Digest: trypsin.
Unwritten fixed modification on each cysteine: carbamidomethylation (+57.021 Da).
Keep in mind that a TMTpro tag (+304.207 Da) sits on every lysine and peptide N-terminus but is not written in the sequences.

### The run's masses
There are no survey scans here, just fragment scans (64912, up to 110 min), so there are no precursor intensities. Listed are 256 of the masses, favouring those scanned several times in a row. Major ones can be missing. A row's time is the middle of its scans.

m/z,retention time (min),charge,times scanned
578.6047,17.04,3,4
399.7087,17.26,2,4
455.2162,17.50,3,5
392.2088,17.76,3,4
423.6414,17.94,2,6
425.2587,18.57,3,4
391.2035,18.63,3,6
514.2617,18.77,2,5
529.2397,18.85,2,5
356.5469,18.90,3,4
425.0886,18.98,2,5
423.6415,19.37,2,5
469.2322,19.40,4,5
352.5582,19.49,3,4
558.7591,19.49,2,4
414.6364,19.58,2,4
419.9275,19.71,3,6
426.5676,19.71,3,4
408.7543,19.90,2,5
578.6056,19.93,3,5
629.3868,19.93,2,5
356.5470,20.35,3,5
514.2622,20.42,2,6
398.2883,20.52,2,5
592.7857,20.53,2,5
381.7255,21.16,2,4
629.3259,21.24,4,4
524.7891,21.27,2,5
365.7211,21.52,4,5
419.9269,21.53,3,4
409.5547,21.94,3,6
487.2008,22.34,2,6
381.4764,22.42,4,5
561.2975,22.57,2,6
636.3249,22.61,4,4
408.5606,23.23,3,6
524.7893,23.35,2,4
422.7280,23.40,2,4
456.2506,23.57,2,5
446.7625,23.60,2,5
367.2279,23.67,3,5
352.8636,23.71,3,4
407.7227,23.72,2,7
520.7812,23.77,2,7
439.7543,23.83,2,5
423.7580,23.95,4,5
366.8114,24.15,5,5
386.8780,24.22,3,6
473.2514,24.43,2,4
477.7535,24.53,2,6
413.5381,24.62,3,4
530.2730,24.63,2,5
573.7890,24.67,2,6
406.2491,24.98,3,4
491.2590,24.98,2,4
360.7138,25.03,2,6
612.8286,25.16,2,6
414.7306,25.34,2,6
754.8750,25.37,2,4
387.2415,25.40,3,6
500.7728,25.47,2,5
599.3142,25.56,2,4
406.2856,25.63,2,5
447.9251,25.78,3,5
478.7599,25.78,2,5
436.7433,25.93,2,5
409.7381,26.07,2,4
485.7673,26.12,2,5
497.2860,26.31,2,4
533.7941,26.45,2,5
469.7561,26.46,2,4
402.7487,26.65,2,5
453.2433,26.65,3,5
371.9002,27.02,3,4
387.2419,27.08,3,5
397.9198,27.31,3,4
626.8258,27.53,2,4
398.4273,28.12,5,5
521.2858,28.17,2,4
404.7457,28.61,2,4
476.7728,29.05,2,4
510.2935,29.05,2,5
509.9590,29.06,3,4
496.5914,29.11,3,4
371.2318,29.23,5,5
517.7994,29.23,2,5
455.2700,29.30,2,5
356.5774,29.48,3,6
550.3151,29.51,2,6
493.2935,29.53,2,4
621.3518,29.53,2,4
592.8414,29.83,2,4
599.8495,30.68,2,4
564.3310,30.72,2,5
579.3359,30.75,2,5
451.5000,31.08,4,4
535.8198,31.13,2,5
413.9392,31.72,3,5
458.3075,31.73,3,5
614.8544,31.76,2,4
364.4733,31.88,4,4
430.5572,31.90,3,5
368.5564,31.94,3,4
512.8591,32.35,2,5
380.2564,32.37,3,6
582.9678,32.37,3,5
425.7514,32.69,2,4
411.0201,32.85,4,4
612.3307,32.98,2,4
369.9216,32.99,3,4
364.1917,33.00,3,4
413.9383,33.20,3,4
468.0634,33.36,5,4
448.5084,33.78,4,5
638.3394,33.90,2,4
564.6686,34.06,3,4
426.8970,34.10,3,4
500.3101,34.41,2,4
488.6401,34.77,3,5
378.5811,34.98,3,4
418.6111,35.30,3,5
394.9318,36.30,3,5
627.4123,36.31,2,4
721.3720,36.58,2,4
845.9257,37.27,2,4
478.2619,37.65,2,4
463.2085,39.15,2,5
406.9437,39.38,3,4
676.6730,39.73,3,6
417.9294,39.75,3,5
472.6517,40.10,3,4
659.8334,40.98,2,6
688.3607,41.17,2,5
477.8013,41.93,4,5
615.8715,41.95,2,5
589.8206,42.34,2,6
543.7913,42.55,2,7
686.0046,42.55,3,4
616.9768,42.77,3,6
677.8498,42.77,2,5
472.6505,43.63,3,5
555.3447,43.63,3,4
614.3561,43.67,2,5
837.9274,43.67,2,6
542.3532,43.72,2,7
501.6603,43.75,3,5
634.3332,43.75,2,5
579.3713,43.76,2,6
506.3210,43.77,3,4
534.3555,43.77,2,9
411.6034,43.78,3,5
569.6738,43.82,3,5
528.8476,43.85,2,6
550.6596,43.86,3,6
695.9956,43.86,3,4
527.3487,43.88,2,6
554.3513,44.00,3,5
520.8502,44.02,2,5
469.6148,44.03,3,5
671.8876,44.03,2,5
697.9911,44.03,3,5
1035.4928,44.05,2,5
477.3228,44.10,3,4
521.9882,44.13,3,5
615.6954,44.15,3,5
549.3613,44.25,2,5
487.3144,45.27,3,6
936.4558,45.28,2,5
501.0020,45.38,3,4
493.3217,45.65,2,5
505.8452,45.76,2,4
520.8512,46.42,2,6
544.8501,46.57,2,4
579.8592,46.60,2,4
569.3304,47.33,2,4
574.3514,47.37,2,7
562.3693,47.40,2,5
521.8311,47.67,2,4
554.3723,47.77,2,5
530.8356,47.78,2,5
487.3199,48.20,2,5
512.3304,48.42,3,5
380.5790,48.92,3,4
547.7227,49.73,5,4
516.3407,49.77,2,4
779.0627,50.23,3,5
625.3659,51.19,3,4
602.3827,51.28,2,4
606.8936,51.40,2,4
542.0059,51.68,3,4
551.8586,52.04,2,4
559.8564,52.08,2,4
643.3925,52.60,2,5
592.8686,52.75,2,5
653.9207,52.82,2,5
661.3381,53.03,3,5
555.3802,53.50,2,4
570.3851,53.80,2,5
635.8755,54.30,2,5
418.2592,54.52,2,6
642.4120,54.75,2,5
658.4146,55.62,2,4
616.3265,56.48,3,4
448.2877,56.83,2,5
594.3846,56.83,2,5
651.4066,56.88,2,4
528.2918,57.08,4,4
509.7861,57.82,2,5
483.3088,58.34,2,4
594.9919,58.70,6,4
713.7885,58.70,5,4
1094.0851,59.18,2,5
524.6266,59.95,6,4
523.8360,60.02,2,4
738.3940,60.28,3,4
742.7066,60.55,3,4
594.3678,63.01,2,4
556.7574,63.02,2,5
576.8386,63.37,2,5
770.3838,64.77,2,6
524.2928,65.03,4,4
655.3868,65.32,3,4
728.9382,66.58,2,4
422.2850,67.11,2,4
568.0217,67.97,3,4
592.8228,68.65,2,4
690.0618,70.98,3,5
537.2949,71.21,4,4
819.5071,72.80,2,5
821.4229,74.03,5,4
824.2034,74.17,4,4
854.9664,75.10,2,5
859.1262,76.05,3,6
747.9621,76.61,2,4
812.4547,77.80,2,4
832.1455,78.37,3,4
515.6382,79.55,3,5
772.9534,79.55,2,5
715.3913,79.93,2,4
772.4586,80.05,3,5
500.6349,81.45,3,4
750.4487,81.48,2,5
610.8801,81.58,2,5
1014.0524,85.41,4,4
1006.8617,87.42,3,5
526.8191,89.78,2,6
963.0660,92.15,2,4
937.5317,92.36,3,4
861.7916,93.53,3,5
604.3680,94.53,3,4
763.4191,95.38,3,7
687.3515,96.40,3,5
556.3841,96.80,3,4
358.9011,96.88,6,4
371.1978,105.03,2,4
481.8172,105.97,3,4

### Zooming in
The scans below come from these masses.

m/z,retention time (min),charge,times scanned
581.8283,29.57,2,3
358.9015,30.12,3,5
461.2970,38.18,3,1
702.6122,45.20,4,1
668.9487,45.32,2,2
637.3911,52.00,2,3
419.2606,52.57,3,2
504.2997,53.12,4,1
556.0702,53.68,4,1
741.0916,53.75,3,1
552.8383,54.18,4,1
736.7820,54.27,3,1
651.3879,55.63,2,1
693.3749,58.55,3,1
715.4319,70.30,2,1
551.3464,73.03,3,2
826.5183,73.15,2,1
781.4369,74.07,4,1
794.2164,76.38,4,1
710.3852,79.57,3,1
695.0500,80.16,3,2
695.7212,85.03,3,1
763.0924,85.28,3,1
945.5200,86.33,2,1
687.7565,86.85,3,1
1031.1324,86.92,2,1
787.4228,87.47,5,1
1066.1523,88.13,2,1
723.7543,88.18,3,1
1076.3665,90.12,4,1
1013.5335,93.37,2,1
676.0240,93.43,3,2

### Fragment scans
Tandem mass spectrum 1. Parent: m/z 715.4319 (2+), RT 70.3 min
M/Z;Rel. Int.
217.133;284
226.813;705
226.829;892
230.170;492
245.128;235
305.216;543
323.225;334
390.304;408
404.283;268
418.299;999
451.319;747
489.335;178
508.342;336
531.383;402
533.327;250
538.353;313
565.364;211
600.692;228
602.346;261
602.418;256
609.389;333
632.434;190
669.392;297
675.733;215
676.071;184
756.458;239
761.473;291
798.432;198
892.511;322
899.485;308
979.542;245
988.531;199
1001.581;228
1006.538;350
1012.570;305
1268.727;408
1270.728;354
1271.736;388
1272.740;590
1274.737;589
Annotated peaks: 451.319 y(1) +K | 538.353 y(2) +S | 669.392 y(3) +M | 798.432 y(4) +E | 899.485 y(5) +T | 1012.570 y(6) +L | 418.299 b(1) +I | 531.383 b(2) +L | 632.434 b(3) +T | 761.473 b(4) +E | 892.511 b(5) +M | 979.542 b(6) +S | 390.304 a(1) | 305.216 whole tag
Potential peptides:
1. ILTEMSK, 99%

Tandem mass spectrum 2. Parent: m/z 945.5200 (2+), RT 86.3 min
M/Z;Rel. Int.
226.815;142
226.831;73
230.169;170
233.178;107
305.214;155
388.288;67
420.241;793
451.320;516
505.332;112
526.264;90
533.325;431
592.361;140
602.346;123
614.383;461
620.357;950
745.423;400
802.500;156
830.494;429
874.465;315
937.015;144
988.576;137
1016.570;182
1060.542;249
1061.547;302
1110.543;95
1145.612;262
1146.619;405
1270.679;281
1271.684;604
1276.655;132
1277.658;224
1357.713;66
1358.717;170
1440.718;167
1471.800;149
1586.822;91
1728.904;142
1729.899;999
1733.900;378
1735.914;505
Annotated peaks: 451.320 y(1) +K | 614.383 y(2) +Y | 745.423 y(3) +M | 874.465 y(4) +E | 1060.542 y(5) +W | 1270.679 y(7) +PL | 1357.713 y(8) +S | 420.241 b(1) +D | 533.325 b(2) +L | 620.357 b(3) +S | 830.494 b(5) +PL | 1016.570 b(6) +W | 1145.612 b(7) +E | 1276.655 b(8) +M | 602.346 b(3)-H2O | 505.332 a(2) | 592.361 a(3) | 802.500 a(5) | 988.576 a(6) | 526.264 int PLWE | 305.214 whole tag | 1061.547 y(5) iso1
Potential peptides:
1. DLSPLWEMYK, 99%

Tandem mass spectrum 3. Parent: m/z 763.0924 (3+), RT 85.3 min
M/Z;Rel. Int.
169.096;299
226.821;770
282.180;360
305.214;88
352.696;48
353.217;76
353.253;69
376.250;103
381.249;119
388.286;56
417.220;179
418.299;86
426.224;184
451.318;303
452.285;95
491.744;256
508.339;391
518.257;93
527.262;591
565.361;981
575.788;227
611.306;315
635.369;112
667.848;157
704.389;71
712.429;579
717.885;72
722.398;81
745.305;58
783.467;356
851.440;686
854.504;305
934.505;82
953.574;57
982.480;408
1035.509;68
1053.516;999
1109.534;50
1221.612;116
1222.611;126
Annotated peaks: 451.318 y(1) +K | 508.339 y(2) +G | 565.361 y(3) +G | 712.429 y(4) +F | 783.467 y(5) +A | 854.504 y(6) +A | 953.574 y(7) +V | 376.250 b(1) +A | 635.369 b(4) +TGT | 722.398 b(5) +S | 851.440 b(6) +E | 982.480 b(7) +M | 1053.516 b(8) +A | 1221.612 b(10) +PA | 704.389 b(5)-H2O | 1035.509 b(8)-H2O | 169.096 int AP | 282.180 int PAL | 353.217 int APAL | 381.249 int PALV | 452.285 int PALVA | 305.214 whole tag | 1222.611 b(10) iso1
Potential peptides:
1. ATGTSEMAPALVAAFGGK, 99%

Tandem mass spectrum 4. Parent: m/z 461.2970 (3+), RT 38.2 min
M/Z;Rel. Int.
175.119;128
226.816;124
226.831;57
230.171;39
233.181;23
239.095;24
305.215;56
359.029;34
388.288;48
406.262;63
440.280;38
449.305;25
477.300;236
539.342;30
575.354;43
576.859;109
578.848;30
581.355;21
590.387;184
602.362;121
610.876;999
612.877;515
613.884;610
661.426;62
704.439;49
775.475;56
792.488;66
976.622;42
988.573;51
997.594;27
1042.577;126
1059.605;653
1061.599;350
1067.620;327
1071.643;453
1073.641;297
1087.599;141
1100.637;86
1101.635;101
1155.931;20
Annotated peaks: 175.119 y(1) +R | 792.488 y(4) +ANK | 976.622 y(6) +AL | 406.262 b(1) +T | 477.300 b(2) +A | 590.387 b(3) +L | 661.426 b(4) +A | 775.475 b(5) +N | 704.439 y(3)-NH3 | 449.305 a(2) | 305.215 whole tag
Potential peptides:
1. TALANKR, 90%

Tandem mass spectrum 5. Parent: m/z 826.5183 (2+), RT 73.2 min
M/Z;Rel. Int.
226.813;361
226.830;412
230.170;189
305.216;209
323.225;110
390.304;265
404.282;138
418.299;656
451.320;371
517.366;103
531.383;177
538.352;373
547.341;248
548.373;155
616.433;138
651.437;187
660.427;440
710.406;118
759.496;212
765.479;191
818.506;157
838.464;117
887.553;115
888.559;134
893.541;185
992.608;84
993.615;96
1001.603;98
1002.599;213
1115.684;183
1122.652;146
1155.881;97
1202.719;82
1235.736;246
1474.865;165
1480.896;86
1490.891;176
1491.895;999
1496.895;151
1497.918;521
Annotated peaks: 451.320 y(1) +K | 538.352 y(2) +S | 651.437 y(3) +L | 765.479 y(4) +N | 893.541 y(5) +Q | 992.608 y(6) +V | 418.299 b(1) +I | 531.383 b(2) +L | 660.427 b(3) +E | 759.496 b(4) +V | 887.553 b(5) +Q | 1001.603 b(6) +N | 390.304 a(1) | 305.216 whole tag | 993.615 y(6) iso1
Potential peptides:
1. ILEVQNLSK, 99%

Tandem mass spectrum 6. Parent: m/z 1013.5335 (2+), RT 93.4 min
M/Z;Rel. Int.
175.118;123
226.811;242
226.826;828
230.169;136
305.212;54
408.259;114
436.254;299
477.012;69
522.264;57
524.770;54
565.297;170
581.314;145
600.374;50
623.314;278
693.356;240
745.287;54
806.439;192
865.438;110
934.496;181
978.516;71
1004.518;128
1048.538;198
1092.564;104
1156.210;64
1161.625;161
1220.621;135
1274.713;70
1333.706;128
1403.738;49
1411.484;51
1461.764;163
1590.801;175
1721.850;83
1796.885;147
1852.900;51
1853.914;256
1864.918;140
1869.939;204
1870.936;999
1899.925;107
Annotated peaks: 175.118 y(1) +R | 522.264 y(4) +AFE | 623.314 y(5) +T | 865.438 y(7) +IE | 978.516 y(8) +I | 1092.564 y(9) +N | 1220.621 y(10) +Q | 1333.706 y(11) +L | 1461.764 y(12) +Q | 1590.801 y(13) +Q(deam) | 436.254 b(1) +M | 565.297 b(2) +Q(deam) | 693.356 b(3) +Q | 806.439 b(4) +L | 934.496 b(5) +Q | 1048.538 b(6) +N | 1161.625 b(7) +I | 1274.713 b(8) +I | 1403.738 b(9) +E | 408.259 a(1) | 1004.518 precursor-H2O^2 | 305.212 whole tag
Potential peptides:
1. MQ(deam)QLQNIIETAFER, 99%

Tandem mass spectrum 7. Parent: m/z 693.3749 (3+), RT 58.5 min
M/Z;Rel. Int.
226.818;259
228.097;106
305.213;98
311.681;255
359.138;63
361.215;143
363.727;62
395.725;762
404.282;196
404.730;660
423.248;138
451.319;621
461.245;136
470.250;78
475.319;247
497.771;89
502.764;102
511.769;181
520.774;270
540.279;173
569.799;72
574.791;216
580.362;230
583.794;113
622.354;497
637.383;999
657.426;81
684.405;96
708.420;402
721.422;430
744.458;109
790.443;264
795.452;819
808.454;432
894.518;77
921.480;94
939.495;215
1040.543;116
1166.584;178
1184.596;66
Annotated peaks: 451.319 y(1) +K | 580.362 y(2) +E | 637.383 y(3) +G | 708.420 y(4) +A | 795.452 y(5) +S | 894.518 y(6) +V | 404.282 b(1) +V | 475.319 b(2) +A | 622.354 b(3) +M(ox) | 721.422 b(4) +V | 808.454 b(5) +S | 939.495 b(6) +M | 1040.543 b(7) +T | 1184.596 b(9) +GS | 657.426 b(4)-CH4SO | 744.458 b(5)-CH4SO | 790.443 b(5)-H2O | 921.480 b(6)-H2O | 1166.584 b(9)-H2O | 305.213 whole tag
Potential peptides:
1. VAM(ox)VSMTGSVSAGEK, 99%

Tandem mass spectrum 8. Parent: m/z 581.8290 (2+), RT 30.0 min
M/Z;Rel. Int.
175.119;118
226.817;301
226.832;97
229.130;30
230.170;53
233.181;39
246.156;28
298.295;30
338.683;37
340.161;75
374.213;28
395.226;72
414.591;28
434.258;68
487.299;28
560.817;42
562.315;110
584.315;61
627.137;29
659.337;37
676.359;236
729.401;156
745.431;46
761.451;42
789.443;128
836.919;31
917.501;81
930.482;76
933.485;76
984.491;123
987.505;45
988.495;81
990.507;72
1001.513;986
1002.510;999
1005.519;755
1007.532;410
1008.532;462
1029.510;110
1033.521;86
Annotated peaks: 175.119 y(1) +R | 246.156 y(2) +A | 374.213 y(3) +Q | 487.299 y(4) +L | 729.401 y(6) +QN | 434.258 b(1) +E | 562.315 b(2) +Q | 676.359 b(3) +N | 789.443 b(4) +L | 917.501 b(5) +Q | 229.130 y(2)-NH3 | 584.315 y(5)-NH3 | 659.337 b(3)-NH3 | 761.451 a(4)
Potential peptides:
1. EQNLQAR, 99%

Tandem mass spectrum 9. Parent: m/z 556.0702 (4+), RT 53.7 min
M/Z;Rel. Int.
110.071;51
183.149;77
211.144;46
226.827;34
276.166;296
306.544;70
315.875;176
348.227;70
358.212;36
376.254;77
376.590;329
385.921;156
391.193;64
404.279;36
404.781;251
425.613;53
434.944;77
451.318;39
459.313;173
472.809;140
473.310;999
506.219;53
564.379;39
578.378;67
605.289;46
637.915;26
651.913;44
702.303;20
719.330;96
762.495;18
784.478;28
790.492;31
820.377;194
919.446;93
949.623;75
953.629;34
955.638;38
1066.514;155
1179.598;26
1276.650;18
Annotated peaks: 276.166 y(2) +TR | 391.193 y(3) +D | 506.219 y(4) +D | 605.289 y(5) +V | 719.330 y(6) +N | 820.377 y(7) +T | 919.446 y(8) +V | 1066.514 y(9) +F | 1179.598 y(10) +L | 1276.650 y(11) +P | 376.254 b(1) +A | 404.781 b(2)^2 +K | 473.310 b(3)^2 +H | 315.875 b(3)^3 | 348.227 b(4)^3 +P | 578.378 b(5)^2 +L | 385.921 b(5)^3 | 651.913 b(6)^2 +F | 434.944 b(6)^3 | 702.303 y(6)-NH3 | 183.149 int PL-CO | 211.144 int PL | 358.212 int PLF | 110.071 Imm-H
Potential peptides:
1. AKHPLFVTNVDDTR, 99%

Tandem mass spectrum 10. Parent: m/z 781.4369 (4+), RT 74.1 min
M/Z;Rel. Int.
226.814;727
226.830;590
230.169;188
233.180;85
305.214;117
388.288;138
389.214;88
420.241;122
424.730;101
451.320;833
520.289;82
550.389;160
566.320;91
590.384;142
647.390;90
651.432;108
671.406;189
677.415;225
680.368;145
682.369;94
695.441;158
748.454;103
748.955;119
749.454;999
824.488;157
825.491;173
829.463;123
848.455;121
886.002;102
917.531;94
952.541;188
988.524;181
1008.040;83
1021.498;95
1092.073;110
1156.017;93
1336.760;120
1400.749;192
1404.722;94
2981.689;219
Annotated peaks: 451.320 y(1) +K | 550.389 y(2) +V | 651.432 y(3) +T | 566.320 b(2) +FN | 680.368 b(3) +N | 848.455 b(5) +PA | 829.463 b(9)^2 | 886.002 b(10)^2 +L | 748.454 y(4)-NH3 | 305.214 whole tag
Potential peptides:
1. FNNPAYDKVLAQASTENTVK, 90%
Probably mixed in: TIASFQQQLSDM(ox)GYK [z=3] - 590.384 b(3) | 671.406 y(3) | 677.415 b(4) | 952.541 b(6)

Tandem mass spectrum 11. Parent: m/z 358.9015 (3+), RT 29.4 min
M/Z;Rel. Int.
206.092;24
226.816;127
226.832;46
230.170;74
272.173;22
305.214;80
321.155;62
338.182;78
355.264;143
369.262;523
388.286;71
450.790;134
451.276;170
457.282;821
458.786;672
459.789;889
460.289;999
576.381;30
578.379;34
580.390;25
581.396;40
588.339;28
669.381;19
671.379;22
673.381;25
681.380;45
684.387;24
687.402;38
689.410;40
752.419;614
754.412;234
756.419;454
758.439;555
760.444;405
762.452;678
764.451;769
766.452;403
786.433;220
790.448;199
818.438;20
Annotated peaks: none
Potential peptides: none found

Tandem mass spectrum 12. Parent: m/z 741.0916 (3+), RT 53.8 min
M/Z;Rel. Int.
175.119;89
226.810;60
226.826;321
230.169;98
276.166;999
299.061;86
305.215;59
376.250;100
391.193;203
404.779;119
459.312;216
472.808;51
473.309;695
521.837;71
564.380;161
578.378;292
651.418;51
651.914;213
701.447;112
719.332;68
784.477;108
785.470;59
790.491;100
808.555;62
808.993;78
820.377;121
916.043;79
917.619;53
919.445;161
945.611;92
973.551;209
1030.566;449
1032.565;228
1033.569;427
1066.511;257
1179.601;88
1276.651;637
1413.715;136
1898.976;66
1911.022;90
The same neutral mass as scan 9, at another charge and at about the same time. Shared peaks include that scan's y(2), y(3), y(6), y(7), y(8), y(9), y(10) and y(11).
Annotated peaks: 175.119 y(1) +R | 276.166 y(2) +T | 391.193 y(3) +D | 719.332 y(6) +NVD | 820.377 y(7) +T | 919.445 y(8) +V | 1066.511 y(9) +F | 1179.601 y(10) +L | 1276.651 y(11) +P | 1413.715 y(12) +H | 376.250 b(1) +A | 808.555 b(2) +K | 404.779 b(2)^2 | 945.611 b(3) +H | 473.309 b(3)^2 | 521.837 b(4)^2 +P | 578.378 b(5)^2 +L | 651.914 b(6)^2 +F | 701.447 b(7)^2 +V | 808.993 b(9)^2 +TN | 916.043 b(11)^2 +VD | 973.551 b(12)^2 +D | 917.619 a(3) | 305.215 whole tag
Potential peptides:
1. AKHPLFVTNVDDTR, 99%

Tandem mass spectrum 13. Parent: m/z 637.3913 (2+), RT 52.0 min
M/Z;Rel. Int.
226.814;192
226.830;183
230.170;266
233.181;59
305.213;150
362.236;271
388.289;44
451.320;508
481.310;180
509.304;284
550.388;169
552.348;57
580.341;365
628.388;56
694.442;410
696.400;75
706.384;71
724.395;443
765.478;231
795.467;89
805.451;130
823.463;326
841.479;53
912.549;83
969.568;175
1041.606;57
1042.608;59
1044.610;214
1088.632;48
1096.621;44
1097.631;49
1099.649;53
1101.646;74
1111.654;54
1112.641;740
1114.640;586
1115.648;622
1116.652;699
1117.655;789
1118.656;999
Annotated peaks: 451.320 y(1) +K | 550.388 y(2) +V | 694.442 y(4) +GS | 765.478 y(5) +A | 912.549 y(6) +F | 362.236 b(1) +G | 509.304 b(2) +F | 580.341 b(3) +A | 724.395 b(5) +GS | 823.463 b(6) +V | 706.384 b(5)-H2O | 805.451 b(6)-H2O | 481.310 a(2) | 552.348 a(3) | 696.400 a(5) | 795.467 a(6) | 628.388 precursor-H2O^2 | 305.213 whole tag
Potential peptides:
1. GFAGSVK, 99%

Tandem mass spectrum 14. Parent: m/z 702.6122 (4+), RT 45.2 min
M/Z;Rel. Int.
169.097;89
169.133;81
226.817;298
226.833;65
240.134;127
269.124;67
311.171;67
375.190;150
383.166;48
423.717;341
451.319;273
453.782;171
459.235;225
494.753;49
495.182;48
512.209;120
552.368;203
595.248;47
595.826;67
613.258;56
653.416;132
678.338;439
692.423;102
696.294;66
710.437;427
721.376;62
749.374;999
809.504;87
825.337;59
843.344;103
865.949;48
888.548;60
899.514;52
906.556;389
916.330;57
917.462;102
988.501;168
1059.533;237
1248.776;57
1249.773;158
Annotated peaks: 451.319 y(1) +K | 552.368 y(2) +T | 653.416 y(3) +T | 710.437 y(4) +G | 809.504 y(5) +V | 906.556 y(6) +P | 453.782 y(6)^2 | 678.338 b(4) | 749.374 b(5) +A | 917.462 b(7) +PA | 988.501 b(8) +A | 1059.533 b(9) +A | 692.423 y(4)-H2O | 888.548 y(6)-H2O | 865.949 y(14)-H2O^2 | 721.376 a(5) | 169.097 int AP | 240.134 int APA | 269.124 int PGN | 311.171 int APAA | 383.166 int PGNN | 512.209 int PGNNE | 613.258 int PGNNET
Potential peptides:
1. NSGDAPAAAPGNNETTEPVGTTK, 99%

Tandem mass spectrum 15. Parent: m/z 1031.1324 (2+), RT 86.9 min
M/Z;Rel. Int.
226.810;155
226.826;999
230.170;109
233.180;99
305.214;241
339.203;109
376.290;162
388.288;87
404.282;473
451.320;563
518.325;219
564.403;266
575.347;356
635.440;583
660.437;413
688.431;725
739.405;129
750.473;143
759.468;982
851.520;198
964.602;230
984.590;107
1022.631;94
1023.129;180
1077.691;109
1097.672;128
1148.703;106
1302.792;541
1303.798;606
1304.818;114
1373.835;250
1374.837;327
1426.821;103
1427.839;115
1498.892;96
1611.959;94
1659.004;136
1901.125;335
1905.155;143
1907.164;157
Annotated peaks: 451.320 y(1) +K | 564.403 y(2) +L | 635.440 y(3) +A | 750.473 y(4) +D | 851.520 y(5) +T | 964.602 y(6) +L | 1077.691 y(7) +I | 1302.792 y(10) +PGA | 1373.835 y(11) +A | 404.282 b(1) +V | 518.325 b(2) +N | 575.347 b(3) +G | 688.431 b(4) +I | 759.468 b(5) +A | 984.590 b(8) +PGA | 1097.672 b(9) +I | 1426.821 b(12) +LTD | 376.290 a(1) | 660.437 a(4) | 339.203 int GIAP | 305.214 whole tag | 1303.798 y(10) iso1 | 1374.837 y(11) iso1
Potential peptides:
1. VNGIAPGAILTDALK, 99%

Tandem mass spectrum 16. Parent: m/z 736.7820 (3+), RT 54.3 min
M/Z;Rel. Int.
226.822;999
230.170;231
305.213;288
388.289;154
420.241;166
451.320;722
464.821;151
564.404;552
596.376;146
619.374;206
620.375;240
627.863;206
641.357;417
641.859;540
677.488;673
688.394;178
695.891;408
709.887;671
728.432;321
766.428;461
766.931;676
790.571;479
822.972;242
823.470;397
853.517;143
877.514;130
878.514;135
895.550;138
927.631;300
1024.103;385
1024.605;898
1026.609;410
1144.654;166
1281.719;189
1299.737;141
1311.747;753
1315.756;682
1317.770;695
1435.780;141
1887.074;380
Annotated peaks: 451.320 y(1) +K | 564.404 y(2) +L | 677.488 y(3) +L | 790.571 y(4) +L | 927.631 y(5) +H | 420.241 b(1) +D | 1144.654 b(4) +KYE | 1281.719 b(5) +H | 641.357 b(5)^2 | 709.887 b(6)^2 +H | 766.428 b(7)^2 +L | 822.972 b(8)^2 +L | 305.213 whole tag | 641.859 b(5)^2 iso1 | 766.931 b(7)^2 iso1 | 823.470 b(8)^2 iso1
Potential peptides:
1. DKYEHHLLLK, 99%

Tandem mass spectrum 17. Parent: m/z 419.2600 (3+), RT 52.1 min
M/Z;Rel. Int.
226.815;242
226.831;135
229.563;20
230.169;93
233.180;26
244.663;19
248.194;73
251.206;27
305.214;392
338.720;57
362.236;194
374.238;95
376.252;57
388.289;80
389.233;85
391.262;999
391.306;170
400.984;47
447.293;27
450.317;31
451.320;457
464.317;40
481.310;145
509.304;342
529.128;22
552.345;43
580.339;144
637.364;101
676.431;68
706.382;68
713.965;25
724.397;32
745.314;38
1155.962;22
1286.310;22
Compared with scan 13, this peptide measures about 18.01 Da lighter. Shared peaks include scan 13's b(1), b(2), b(3) and y(1). Moved by the same mass: that scan's b(5) to 706.382, y(4) to 676.431.
Annotated peaks: 451.320 y(1) +K | 676.431 y(4) +GS(-h2o)V | 338.720 y(4)^2 | 374.238 y(5)^2 +A | 362.236 b(1) +G | 509.304 b(2) +F | 580.339 b(3) +A | 637.364 b(4) +G | 706.382 b(5) +S(-h2o) | 481.310 a(2) | 552.345 a(3) | 305.214 whole tag
Potential peptides:
1. GFAGS(-h2o)VK, 75%

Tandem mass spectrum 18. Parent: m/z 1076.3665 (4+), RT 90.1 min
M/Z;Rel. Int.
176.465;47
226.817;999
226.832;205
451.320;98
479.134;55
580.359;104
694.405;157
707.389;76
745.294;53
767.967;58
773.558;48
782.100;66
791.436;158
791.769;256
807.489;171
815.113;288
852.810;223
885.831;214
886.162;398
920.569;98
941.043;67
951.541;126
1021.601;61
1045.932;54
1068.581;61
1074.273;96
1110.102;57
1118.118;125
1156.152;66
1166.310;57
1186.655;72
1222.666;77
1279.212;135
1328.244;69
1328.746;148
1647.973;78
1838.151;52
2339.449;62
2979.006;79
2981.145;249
Annotated peaks: 451.320 y(1) +K | 580.359 y(2) +E | 694.405 y(3) +N | 807.489 y(4) +L | 920.569 y(5) +L | 1647.973 y(12) | 767.967 b(8)^2 | 1068.581 b(13)^2 | 1118.118 b(14)^2 +V | 1186.655 b(15)^2 +H | 791.436 b(15)^3 | 815.113 b(16)^3 +A | 852.810 b(17)^3 +I | 1328.244 b(18)^2 +V | 885.831 b(18)^3 | 791.769 b(15)^3 iso1 | 886.162 b(18)^3 iso1 | 1328.746 b(18)^2 iso1
Potential peptides:
1. LIEEEALKENTQEVHAIVPVPIASYLLNEK, 90%

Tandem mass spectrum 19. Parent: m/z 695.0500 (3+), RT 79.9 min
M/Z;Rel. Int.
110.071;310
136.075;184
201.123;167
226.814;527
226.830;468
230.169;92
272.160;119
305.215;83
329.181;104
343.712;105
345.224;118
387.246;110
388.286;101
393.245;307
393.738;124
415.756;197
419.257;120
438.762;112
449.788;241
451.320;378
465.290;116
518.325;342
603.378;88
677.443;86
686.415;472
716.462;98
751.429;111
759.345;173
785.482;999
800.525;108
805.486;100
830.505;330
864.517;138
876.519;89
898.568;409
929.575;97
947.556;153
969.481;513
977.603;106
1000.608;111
Annotated peaks: 345.224 y(3) +GLR | 759.345 y(7) | 969.481 y(9) +PI | 751.429 b(4) | 864.517 b(5) +L | 977.603 b(6) +I | 110.071 Imm-H | 305.215 whole tag
Potential peptides:
1. M(ox)VVTLIHPIAMD(-h2o)DGLR, 20%
2. M(ox)VVTLIHPIAMDD(-h2o)GLR, 20%
Positional isomers that this scan does not fully resolve.

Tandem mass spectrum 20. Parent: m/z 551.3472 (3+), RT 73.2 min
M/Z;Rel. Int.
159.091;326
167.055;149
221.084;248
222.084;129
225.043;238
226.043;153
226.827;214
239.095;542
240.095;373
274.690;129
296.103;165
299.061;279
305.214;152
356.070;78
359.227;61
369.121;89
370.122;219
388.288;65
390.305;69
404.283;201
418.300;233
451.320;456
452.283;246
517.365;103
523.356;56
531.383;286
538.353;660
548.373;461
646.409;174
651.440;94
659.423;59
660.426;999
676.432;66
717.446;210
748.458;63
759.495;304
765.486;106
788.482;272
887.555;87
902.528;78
The same neutral mass as scan 5, in a different charge state and at about the same time. Recurring here: that scan's b(2), b(3), b(4), b(5), y(1), y(2), y(3) and y(4).
Annotated peaks: 451.320 y(1) +K | 538.353 y(2) +S | 651.440 y(3) +L | 765.486 y(4) +N | 418.300 b(1) +I | 531.383 b(2) +L | 660.426 b(3) +E | 759.495 b(4) +V | 887.555 b(5) +Q | 748.458 y(4)-NH3 | 390.305 a(1) | 305.214 whole tag
Potential peptides:
1. ILEVQNLSK, 99%
Probably mixed in: VIEAAWGAPK [z=3] - 517.365 b(2) | 548.373 y(2) | 646.409 b(3) | 676.432 y(4) | 717.446 b(4) | 788.482 b(5)

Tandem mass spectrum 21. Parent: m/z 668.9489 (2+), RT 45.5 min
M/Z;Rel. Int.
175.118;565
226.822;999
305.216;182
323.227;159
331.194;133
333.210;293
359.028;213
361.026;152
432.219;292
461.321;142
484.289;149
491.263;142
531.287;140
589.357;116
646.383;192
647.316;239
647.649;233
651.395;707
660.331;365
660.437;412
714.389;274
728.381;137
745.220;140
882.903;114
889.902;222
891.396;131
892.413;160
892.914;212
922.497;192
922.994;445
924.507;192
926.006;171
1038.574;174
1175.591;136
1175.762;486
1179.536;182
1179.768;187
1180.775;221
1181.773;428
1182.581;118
Annotated peaks: none
Potential peptides: no peptide assigned

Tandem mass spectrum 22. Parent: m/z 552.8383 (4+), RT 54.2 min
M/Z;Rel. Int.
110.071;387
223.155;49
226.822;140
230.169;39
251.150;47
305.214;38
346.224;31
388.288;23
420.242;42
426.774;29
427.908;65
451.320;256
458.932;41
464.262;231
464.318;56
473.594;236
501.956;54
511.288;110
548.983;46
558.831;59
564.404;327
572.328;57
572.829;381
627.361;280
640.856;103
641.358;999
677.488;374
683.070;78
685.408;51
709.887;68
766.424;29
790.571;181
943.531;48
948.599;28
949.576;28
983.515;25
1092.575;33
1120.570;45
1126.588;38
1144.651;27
Same neutral mass as scan 16, at another charge and at about the same time. The peaks in common include scan 16's b(4), b(5)^2, b(6)^2, b(7)^2, y(1), y(2), y(3) and y(4).
Annotated peaks: 451.320 y(1) +K | 564.404 y(2) +L | 677.488 y(3) +L | 790.571 y(4) +L | 464.318 y(5)^2 +H | 420.242 b(1) +D | 426.774 b(2)^2 +K | 1144.651 b(4) +YE | 572.829 b(4)^2 | 641.358 b(5)^2 +H | 427.908 b(5)^3 | 709.887 b(6)^2 +H | 473.594 b(6)^3 | 766.424 b(7)^2 +L | 511.288 b(7)^3 | 548.983 b(8)^3 +L | 223.155 int HL-CO | 251.150 int HL | 110.071 Imm-H | 305.214 whole tag
Potential peptides:
1. DKYEHHLLLK, 99%

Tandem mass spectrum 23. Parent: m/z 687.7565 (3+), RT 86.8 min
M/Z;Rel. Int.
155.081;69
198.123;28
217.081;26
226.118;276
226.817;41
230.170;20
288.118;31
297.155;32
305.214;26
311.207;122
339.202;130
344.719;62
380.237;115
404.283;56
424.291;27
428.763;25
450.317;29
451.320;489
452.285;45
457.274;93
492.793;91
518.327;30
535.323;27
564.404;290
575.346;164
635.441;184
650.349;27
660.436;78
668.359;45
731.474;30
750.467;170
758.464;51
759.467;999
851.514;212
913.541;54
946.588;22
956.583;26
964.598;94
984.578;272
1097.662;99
The same neutral mass as scan 15, in a different charge state and at about the same time. Shared peaks include that scan's b(8), b(9), y(1), y(2), y(3), y(4), y(5) and y(6).
Annotated peaks: 451.320 y(1) +K | 564.404 y(2) +L | 635.441 y(3) +A | 750.467 y(4) +D | 851.514 y(5) +T | 964.598 y(6) +L | 404.283 b(1) +V | 518.327 b(2) +N | 575.346 b(3) +G | 759.467 b(5) +IA | 913.541 b(7) +PG | 984.578 b(8) +A | 1097.662 b(9) +I | 946.588 y(6)-H2O | 731.474 a(5) | 956.583 a(8) | 155.081 int PG | 217.081 int TD | 226.118 int APG | 288.118 int TDA | 297.155 int APGA | 339.202 int GIAP | 452.285 int PGAIL | 305.214 whole tag
Potential peptides:
1. VNGIAPGAILTDALK, 99%

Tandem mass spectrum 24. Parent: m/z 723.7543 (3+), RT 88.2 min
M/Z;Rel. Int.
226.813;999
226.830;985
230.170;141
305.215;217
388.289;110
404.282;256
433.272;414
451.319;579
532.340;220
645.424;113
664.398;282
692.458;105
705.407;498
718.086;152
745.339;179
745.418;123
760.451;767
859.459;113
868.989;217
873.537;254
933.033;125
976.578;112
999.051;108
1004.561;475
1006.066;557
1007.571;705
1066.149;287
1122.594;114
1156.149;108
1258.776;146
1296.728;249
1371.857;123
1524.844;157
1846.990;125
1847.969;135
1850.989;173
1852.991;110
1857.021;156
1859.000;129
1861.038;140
Annotated peaks: 451.319 y(1) +K | 692.458 y(3) +LQ | 859.459 y(4) +E(ca) | 1296.728 y(8) | 705.407 y(9)^2 +I | 1524.844 y(10) +D | 868.989 y(12)^2 +VI | 433.272 b(1) +Q | 532.340 b(2) +V | 645.424 b(3) +I | 760.451 b(4) +D | 873.537 b(5) +I | 718.086 precursor-NH3^3 | 305.215 whole tag
Potential peptides:
1. QVIDIPNLIELQK with a calcium ion in place of two protons (+37.947 Da); the site is not settled, 90%

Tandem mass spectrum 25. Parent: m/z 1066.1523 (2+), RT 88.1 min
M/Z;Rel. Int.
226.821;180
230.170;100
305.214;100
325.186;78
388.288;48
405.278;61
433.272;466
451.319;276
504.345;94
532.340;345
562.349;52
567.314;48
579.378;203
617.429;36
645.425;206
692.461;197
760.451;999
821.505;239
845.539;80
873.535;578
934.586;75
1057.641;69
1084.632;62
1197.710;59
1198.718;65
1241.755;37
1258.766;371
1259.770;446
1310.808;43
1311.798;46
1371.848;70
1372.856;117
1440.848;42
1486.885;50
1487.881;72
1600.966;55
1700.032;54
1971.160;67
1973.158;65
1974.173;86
Against scan 24, the neutral mass is about 37.95 Da lighter. Recurring here: scan 24's b(1), b(2), b(3), b(4), b(5), y(1) and y(3). Shifted by that mass: scan 24's y(4) to 821.505, y(8) to 1258.766, y(10) to 1486.885.
Annotated peaks: 451.319 y(1) +K | 579.378 y(2) +Q | 692.461 y(3) +L | 821.505 y(4) +E | 934.586 y(5) +I | 1258.766 y(8) +PNL | 1371.848 y(9) +I | 1486.885 y(10) +D | 433.272 b(1) +Q | 532.340 b(2) +V | 645.425 b(3) +I | 760.451 b(4) +D | 873.535 b(5) +I | 1084.632 b(7) +PN | 1197.710 b(8) +L | 1310.808 b(9) +I | 562.349 y(2)-NH3 | 405.278 a(1) | 504.345 a(2) | 617.429 a(3) | 845.539 a(5) | 1057.641 precursor-NH3^2 | 325.186 int IPN | 567.314 int PNLIE | 305.214 whole tag | 1198.718 b(8) iso1 | 1259.770 y(8) iso1 | 1487.881 y(10) iso1
Potential peptides:
1. QVIDIPNLIELQK, 99%

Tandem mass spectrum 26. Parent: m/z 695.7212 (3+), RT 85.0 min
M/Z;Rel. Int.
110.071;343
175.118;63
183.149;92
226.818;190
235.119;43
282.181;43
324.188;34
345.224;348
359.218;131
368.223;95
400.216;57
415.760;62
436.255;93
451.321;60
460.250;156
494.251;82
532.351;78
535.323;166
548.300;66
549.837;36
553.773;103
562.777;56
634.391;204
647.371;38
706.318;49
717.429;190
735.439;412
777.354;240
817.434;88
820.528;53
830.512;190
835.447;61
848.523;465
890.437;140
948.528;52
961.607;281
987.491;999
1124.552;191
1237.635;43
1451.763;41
Annotated peaks: 175.118 y(1) +R | 345.224 y(3) +GL | 460.250 y(4) +D | 706.318 y(6) +MD | 777.354 y(7) +A | 890.437 y(8) +I | 987.491 y(9) +P | 494.251 y(9)^2 | 1124.552 y(10) +H | 562.777 y(10)^2 | 1237.635 y(11) +I | 1451.763 y(13) +TL | 436.255 b(1) +M | 535.323 b(2) +V | 634.391 b(3) +V | 735.439 b(4) +T | 848.523 b(5) +L | 961.607 b(6) +I | 549.837 b(7)^2 +H | 553.773 y(10)-H2O^2 | 717.429 b(4)-H2O | 830.512 b(5)-H2O | 820.528 a(5) | 235.119 int HP | 282.181 int PIA | 110.071 Imm-H
Potential peptides:
1. MVVTLIHPIAMDDGLR, 99%

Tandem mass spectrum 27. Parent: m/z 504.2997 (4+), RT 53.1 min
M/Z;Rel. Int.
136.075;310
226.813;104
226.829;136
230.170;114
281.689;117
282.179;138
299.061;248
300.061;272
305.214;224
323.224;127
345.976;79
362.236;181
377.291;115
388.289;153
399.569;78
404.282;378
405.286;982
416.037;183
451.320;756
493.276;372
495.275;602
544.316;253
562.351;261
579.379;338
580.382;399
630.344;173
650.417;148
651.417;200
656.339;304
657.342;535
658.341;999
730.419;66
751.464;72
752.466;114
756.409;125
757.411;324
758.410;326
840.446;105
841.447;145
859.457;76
Annotated peaks: none
Potential peptides: none found

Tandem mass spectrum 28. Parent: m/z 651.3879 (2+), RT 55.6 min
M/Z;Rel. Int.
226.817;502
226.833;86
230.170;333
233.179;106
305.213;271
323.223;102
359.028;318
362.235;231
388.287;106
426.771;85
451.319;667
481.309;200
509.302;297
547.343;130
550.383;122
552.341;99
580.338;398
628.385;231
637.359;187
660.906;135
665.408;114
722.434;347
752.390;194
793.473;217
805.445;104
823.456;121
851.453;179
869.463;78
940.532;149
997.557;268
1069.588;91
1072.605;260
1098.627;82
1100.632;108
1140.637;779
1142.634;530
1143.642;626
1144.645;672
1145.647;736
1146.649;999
Against scan 13, the neutral mass is about 27.99 Da heavier. The peaks in common include that scan's b(1), b(2), b(3), y(1) and y(2). Moved by the same mass: scan 13's b(5) to 752.390, b(6) to 851.453, y(4) to 722.434, y(5) to 793.473, y(6) to 940.532.
Annotated peaks: 451.319 y(1) +K | 550.383 y(2) +V | 665.408 y(3) +S(fo) | 722.434 y(4) +G | 793.473 y(5) +A | 940.532 y(6) +F | 362.235 b(1) +G | 509.302 b(2) +F | 580.338 b(3) +A | 637.359 b(4) +G | 752.390 b(5) +S(fo) | 851.453 b(6) +V | 481.309 a(2) | 552.341 a(3) | 823.456 a(6) | 305.213 whole tag
Potential peptides:
1. GFAGS(fo)VK, 90%

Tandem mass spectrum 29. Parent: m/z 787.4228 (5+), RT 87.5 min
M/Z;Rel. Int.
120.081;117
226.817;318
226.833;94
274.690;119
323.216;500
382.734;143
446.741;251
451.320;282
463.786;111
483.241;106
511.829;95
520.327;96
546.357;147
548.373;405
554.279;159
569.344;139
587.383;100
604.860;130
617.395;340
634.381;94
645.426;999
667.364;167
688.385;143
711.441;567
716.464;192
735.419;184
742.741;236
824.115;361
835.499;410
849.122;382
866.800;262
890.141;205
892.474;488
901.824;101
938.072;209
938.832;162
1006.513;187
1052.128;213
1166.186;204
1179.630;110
Annotated peaks: 483.241 y(5) | 554.279 y(6) +A | 667.364 y(7) +L | 892.474 y(9) +PQ | 446.741 y(9)^2 | 1006.513 y(10) +N | 511.829 b(4)^2 | 569.344 b(5)^2 +D | 604.860 b(6)^2 +A | 688.385 b(13)^3 | 742.741 b(14)^3 +Y | 824.115 b(16)^3 +ML | 866.800 b(17)^3 +Q
Potential peptides:
1. KVADDAPLMERVEYMLQSQINPQLAGHGGR selected as M+1, 90%

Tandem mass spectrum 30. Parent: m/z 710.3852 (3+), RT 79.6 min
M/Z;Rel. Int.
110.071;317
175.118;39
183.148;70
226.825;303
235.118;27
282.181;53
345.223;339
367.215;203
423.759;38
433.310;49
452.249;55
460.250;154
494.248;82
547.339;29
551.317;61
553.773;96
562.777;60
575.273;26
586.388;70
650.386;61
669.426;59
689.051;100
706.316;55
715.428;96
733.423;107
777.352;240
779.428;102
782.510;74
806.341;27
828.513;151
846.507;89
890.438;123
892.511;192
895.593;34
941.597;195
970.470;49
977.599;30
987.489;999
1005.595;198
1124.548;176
Compared with scan 26, this peptide measures about 43.99 Da heavier. The peaks in common include scan 26's y(4), y(6), y(7), y(8), y(9), y(9)^2, y(10) and y(10)^2. Moved by the same mass: scan 26's b(4) to 779.428, b(5) to 892.511, b(6) to 1005.595.
Annotated peaks: 175.118 y(1) +R | 345.223 y(3) +GL | 460.250 y(4) +D | 575.273 y(5) +D | 706.316 y(6) +M | 777.352 y(7) +A | 890.438 y(8) +I | 987.489 y(9) +P | 494.248 y(9)^2 | 1124.548 y(10) +H | 562.777 y(10)^2 | 452.249 b(1) +M(ox) | 551.317 b(2) +V | 650.386 b(3) +V | 779.428 b(4) +T(fo) | 892.511 b(5) +L | 1005.595 b(6) +I | 970.470 y(9)-NH3 | 553.773 y(10)-H2O^2 | 586.388 b(3)-CH4SO | 715.428 b(4)-CH4SO | 828.513 b(5)-CH4SO | 941.597 b(6)-CH4SO | 977.599 a(6) | 689.051 precursor-CH4SO^3 | 235.118 int HP | 282.181 int PIA | 110.071 Imm-H
Potential peptides:
1. M(ox)VVT(fo)LIHPIAMDDGLR, 90%

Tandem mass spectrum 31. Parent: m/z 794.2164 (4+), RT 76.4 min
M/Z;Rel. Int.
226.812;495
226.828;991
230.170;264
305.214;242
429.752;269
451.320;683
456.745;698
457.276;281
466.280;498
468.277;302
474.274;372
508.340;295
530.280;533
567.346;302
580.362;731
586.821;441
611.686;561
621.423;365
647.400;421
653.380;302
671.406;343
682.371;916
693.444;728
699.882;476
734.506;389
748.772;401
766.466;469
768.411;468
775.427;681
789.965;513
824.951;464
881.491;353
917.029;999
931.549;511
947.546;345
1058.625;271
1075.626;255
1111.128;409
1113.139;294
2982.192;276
Annotated peaks: 451.320 y(1) +K | 580.362 y(2) +E | 693.444 y(3) +L | 931.549 y(5) +HT | 466.280 y(5)^2 | 671.406 y(9)^2 | 775.427 b(4) | 456.745 b(5)^2 +H | 530.280 b(6)^2 +F | 586.821 b(7)^2 +I | 917.029 b(10)^2 +IKD | 611.686 b(10)^3 | 457.276 y(5)-H2O^2 | 1113.139 b(14)-H2O^2 | 789.965 precursor-NH3^4 | 1058.625 precursor^3 | 305.214 whole tag
Potential peptides:
1. QNLDHFIIKDPTLVHTLEK, 99%

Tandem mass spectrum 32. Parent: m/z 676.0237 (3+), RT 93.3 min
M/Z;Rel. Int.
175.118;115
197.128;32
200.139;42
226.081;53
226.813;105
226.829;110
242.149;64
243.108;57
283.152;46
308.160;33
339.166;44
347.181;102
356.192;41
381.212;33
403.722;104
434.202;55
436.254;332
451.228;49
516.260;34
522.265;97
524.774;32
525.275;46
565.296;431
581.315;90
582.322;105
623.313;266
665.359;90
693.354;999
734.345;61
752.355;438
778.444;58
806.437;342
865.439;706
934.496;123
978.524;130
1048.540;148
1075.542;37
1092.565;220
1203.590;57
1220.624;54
Same neutral mass as scan 6, in a different charge state and at about the same time. Shared peaks include that scan's b(6), y(1), y(4), y(5), y(7), y(8), y(9) and y(10).
Annotated peaks: 175.118 y(1) +R | 451.228 y(3) +FE | 522.265 y(4) +A | 623.313 y(5) +T | 752.355 y(6) +E | 865.439 y(7) +I | 978.524 y(8) +I | 1092.565 y(9) +N | 1220.624 y(10) +Q | 436.254 b(1) +M | 565.296 b(2) +Q(deam) | 693.354 b(3) +Q | 806.437 b(4) +L | 934.496 b(5) +Q | 1048.540 b(6) +N | 434.202 y(3)-NH3 | 734.345 y(6)-H2O | 1075.542 y(9)-NH3 | 1203.590 y(10)-NH3 | 665.359 a(3) | 778.444 a(4) | 242.149 int QL | 243.108 int QN | 356.192 int LQN
Potential peptides:
1. MQ(deam)QLQNIIETAFER, 99%

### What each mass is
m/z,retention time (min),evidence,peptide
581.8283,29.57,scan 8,EQNLQAR
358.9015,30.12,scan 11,not assigned
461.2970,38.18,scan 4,TALANKR
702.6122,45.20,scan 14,NSGDAPAAAPGNNETTEPVGTTK
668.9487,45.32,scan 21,not assigned
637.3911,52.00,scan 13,GFAGSVK
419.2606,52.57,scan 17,GFAGS(-h2o)VK (uncertain)
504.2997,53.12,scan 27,not assigned
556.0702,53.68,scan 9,AKHPLFVTNVDDTR
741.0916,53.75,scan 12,AKHPLFVTNVDDTR
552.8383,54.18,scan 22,DKYEHHLLLK
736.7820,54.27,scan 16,DKYEHHLLLK
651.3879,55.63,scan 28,GFAGS(fo)VK
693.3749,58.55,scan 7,VAM(ox)VSMTGSVSAGEK
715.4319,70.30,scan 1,ILTEMSK
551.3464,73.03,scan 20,ILEVQNLSK
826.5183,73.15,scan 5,ILEVQNLSK
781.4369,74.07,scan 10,FNNPAYDKVLAQASTENTVK
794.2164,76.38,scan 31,QNLDHFIIKDPTLVHTLEK
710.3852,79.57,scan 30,M(ox)VVT(fo)LIHPIAMDDGLR
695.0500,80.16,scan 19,M(ox)VVTLIHPIAMD(-h2o)DGLR (only a guess)
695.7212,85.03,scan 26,MVVTLIHPIAMDDGLR
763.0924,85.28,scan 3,ATGTSEMAPALVAAFGGK
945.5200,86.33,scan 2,DLSPLWEMYK
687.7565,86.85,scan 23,VNGIAPGAILTDALK
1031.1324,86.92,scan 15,VNGIAPGAILTDALK
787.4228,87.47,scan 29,KVADDAPLMERVEYMLQSQINPQLAGHGGR selected as M+1
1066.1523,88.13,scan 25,QVIDIPNLIELQK
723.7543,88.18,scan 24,"QVIDIPNLIELQK, carrying a calcium ion in place of two protons (+37.947 Da) at an undetermined site"
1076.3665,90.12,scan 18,LIEEEALKENTQEVHAIVPVPIASYLLNEK
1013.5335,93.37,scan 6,MQ(deam)QLQNIIETAFER
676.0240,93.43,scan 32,MQ(deam)QLQNIIETAFER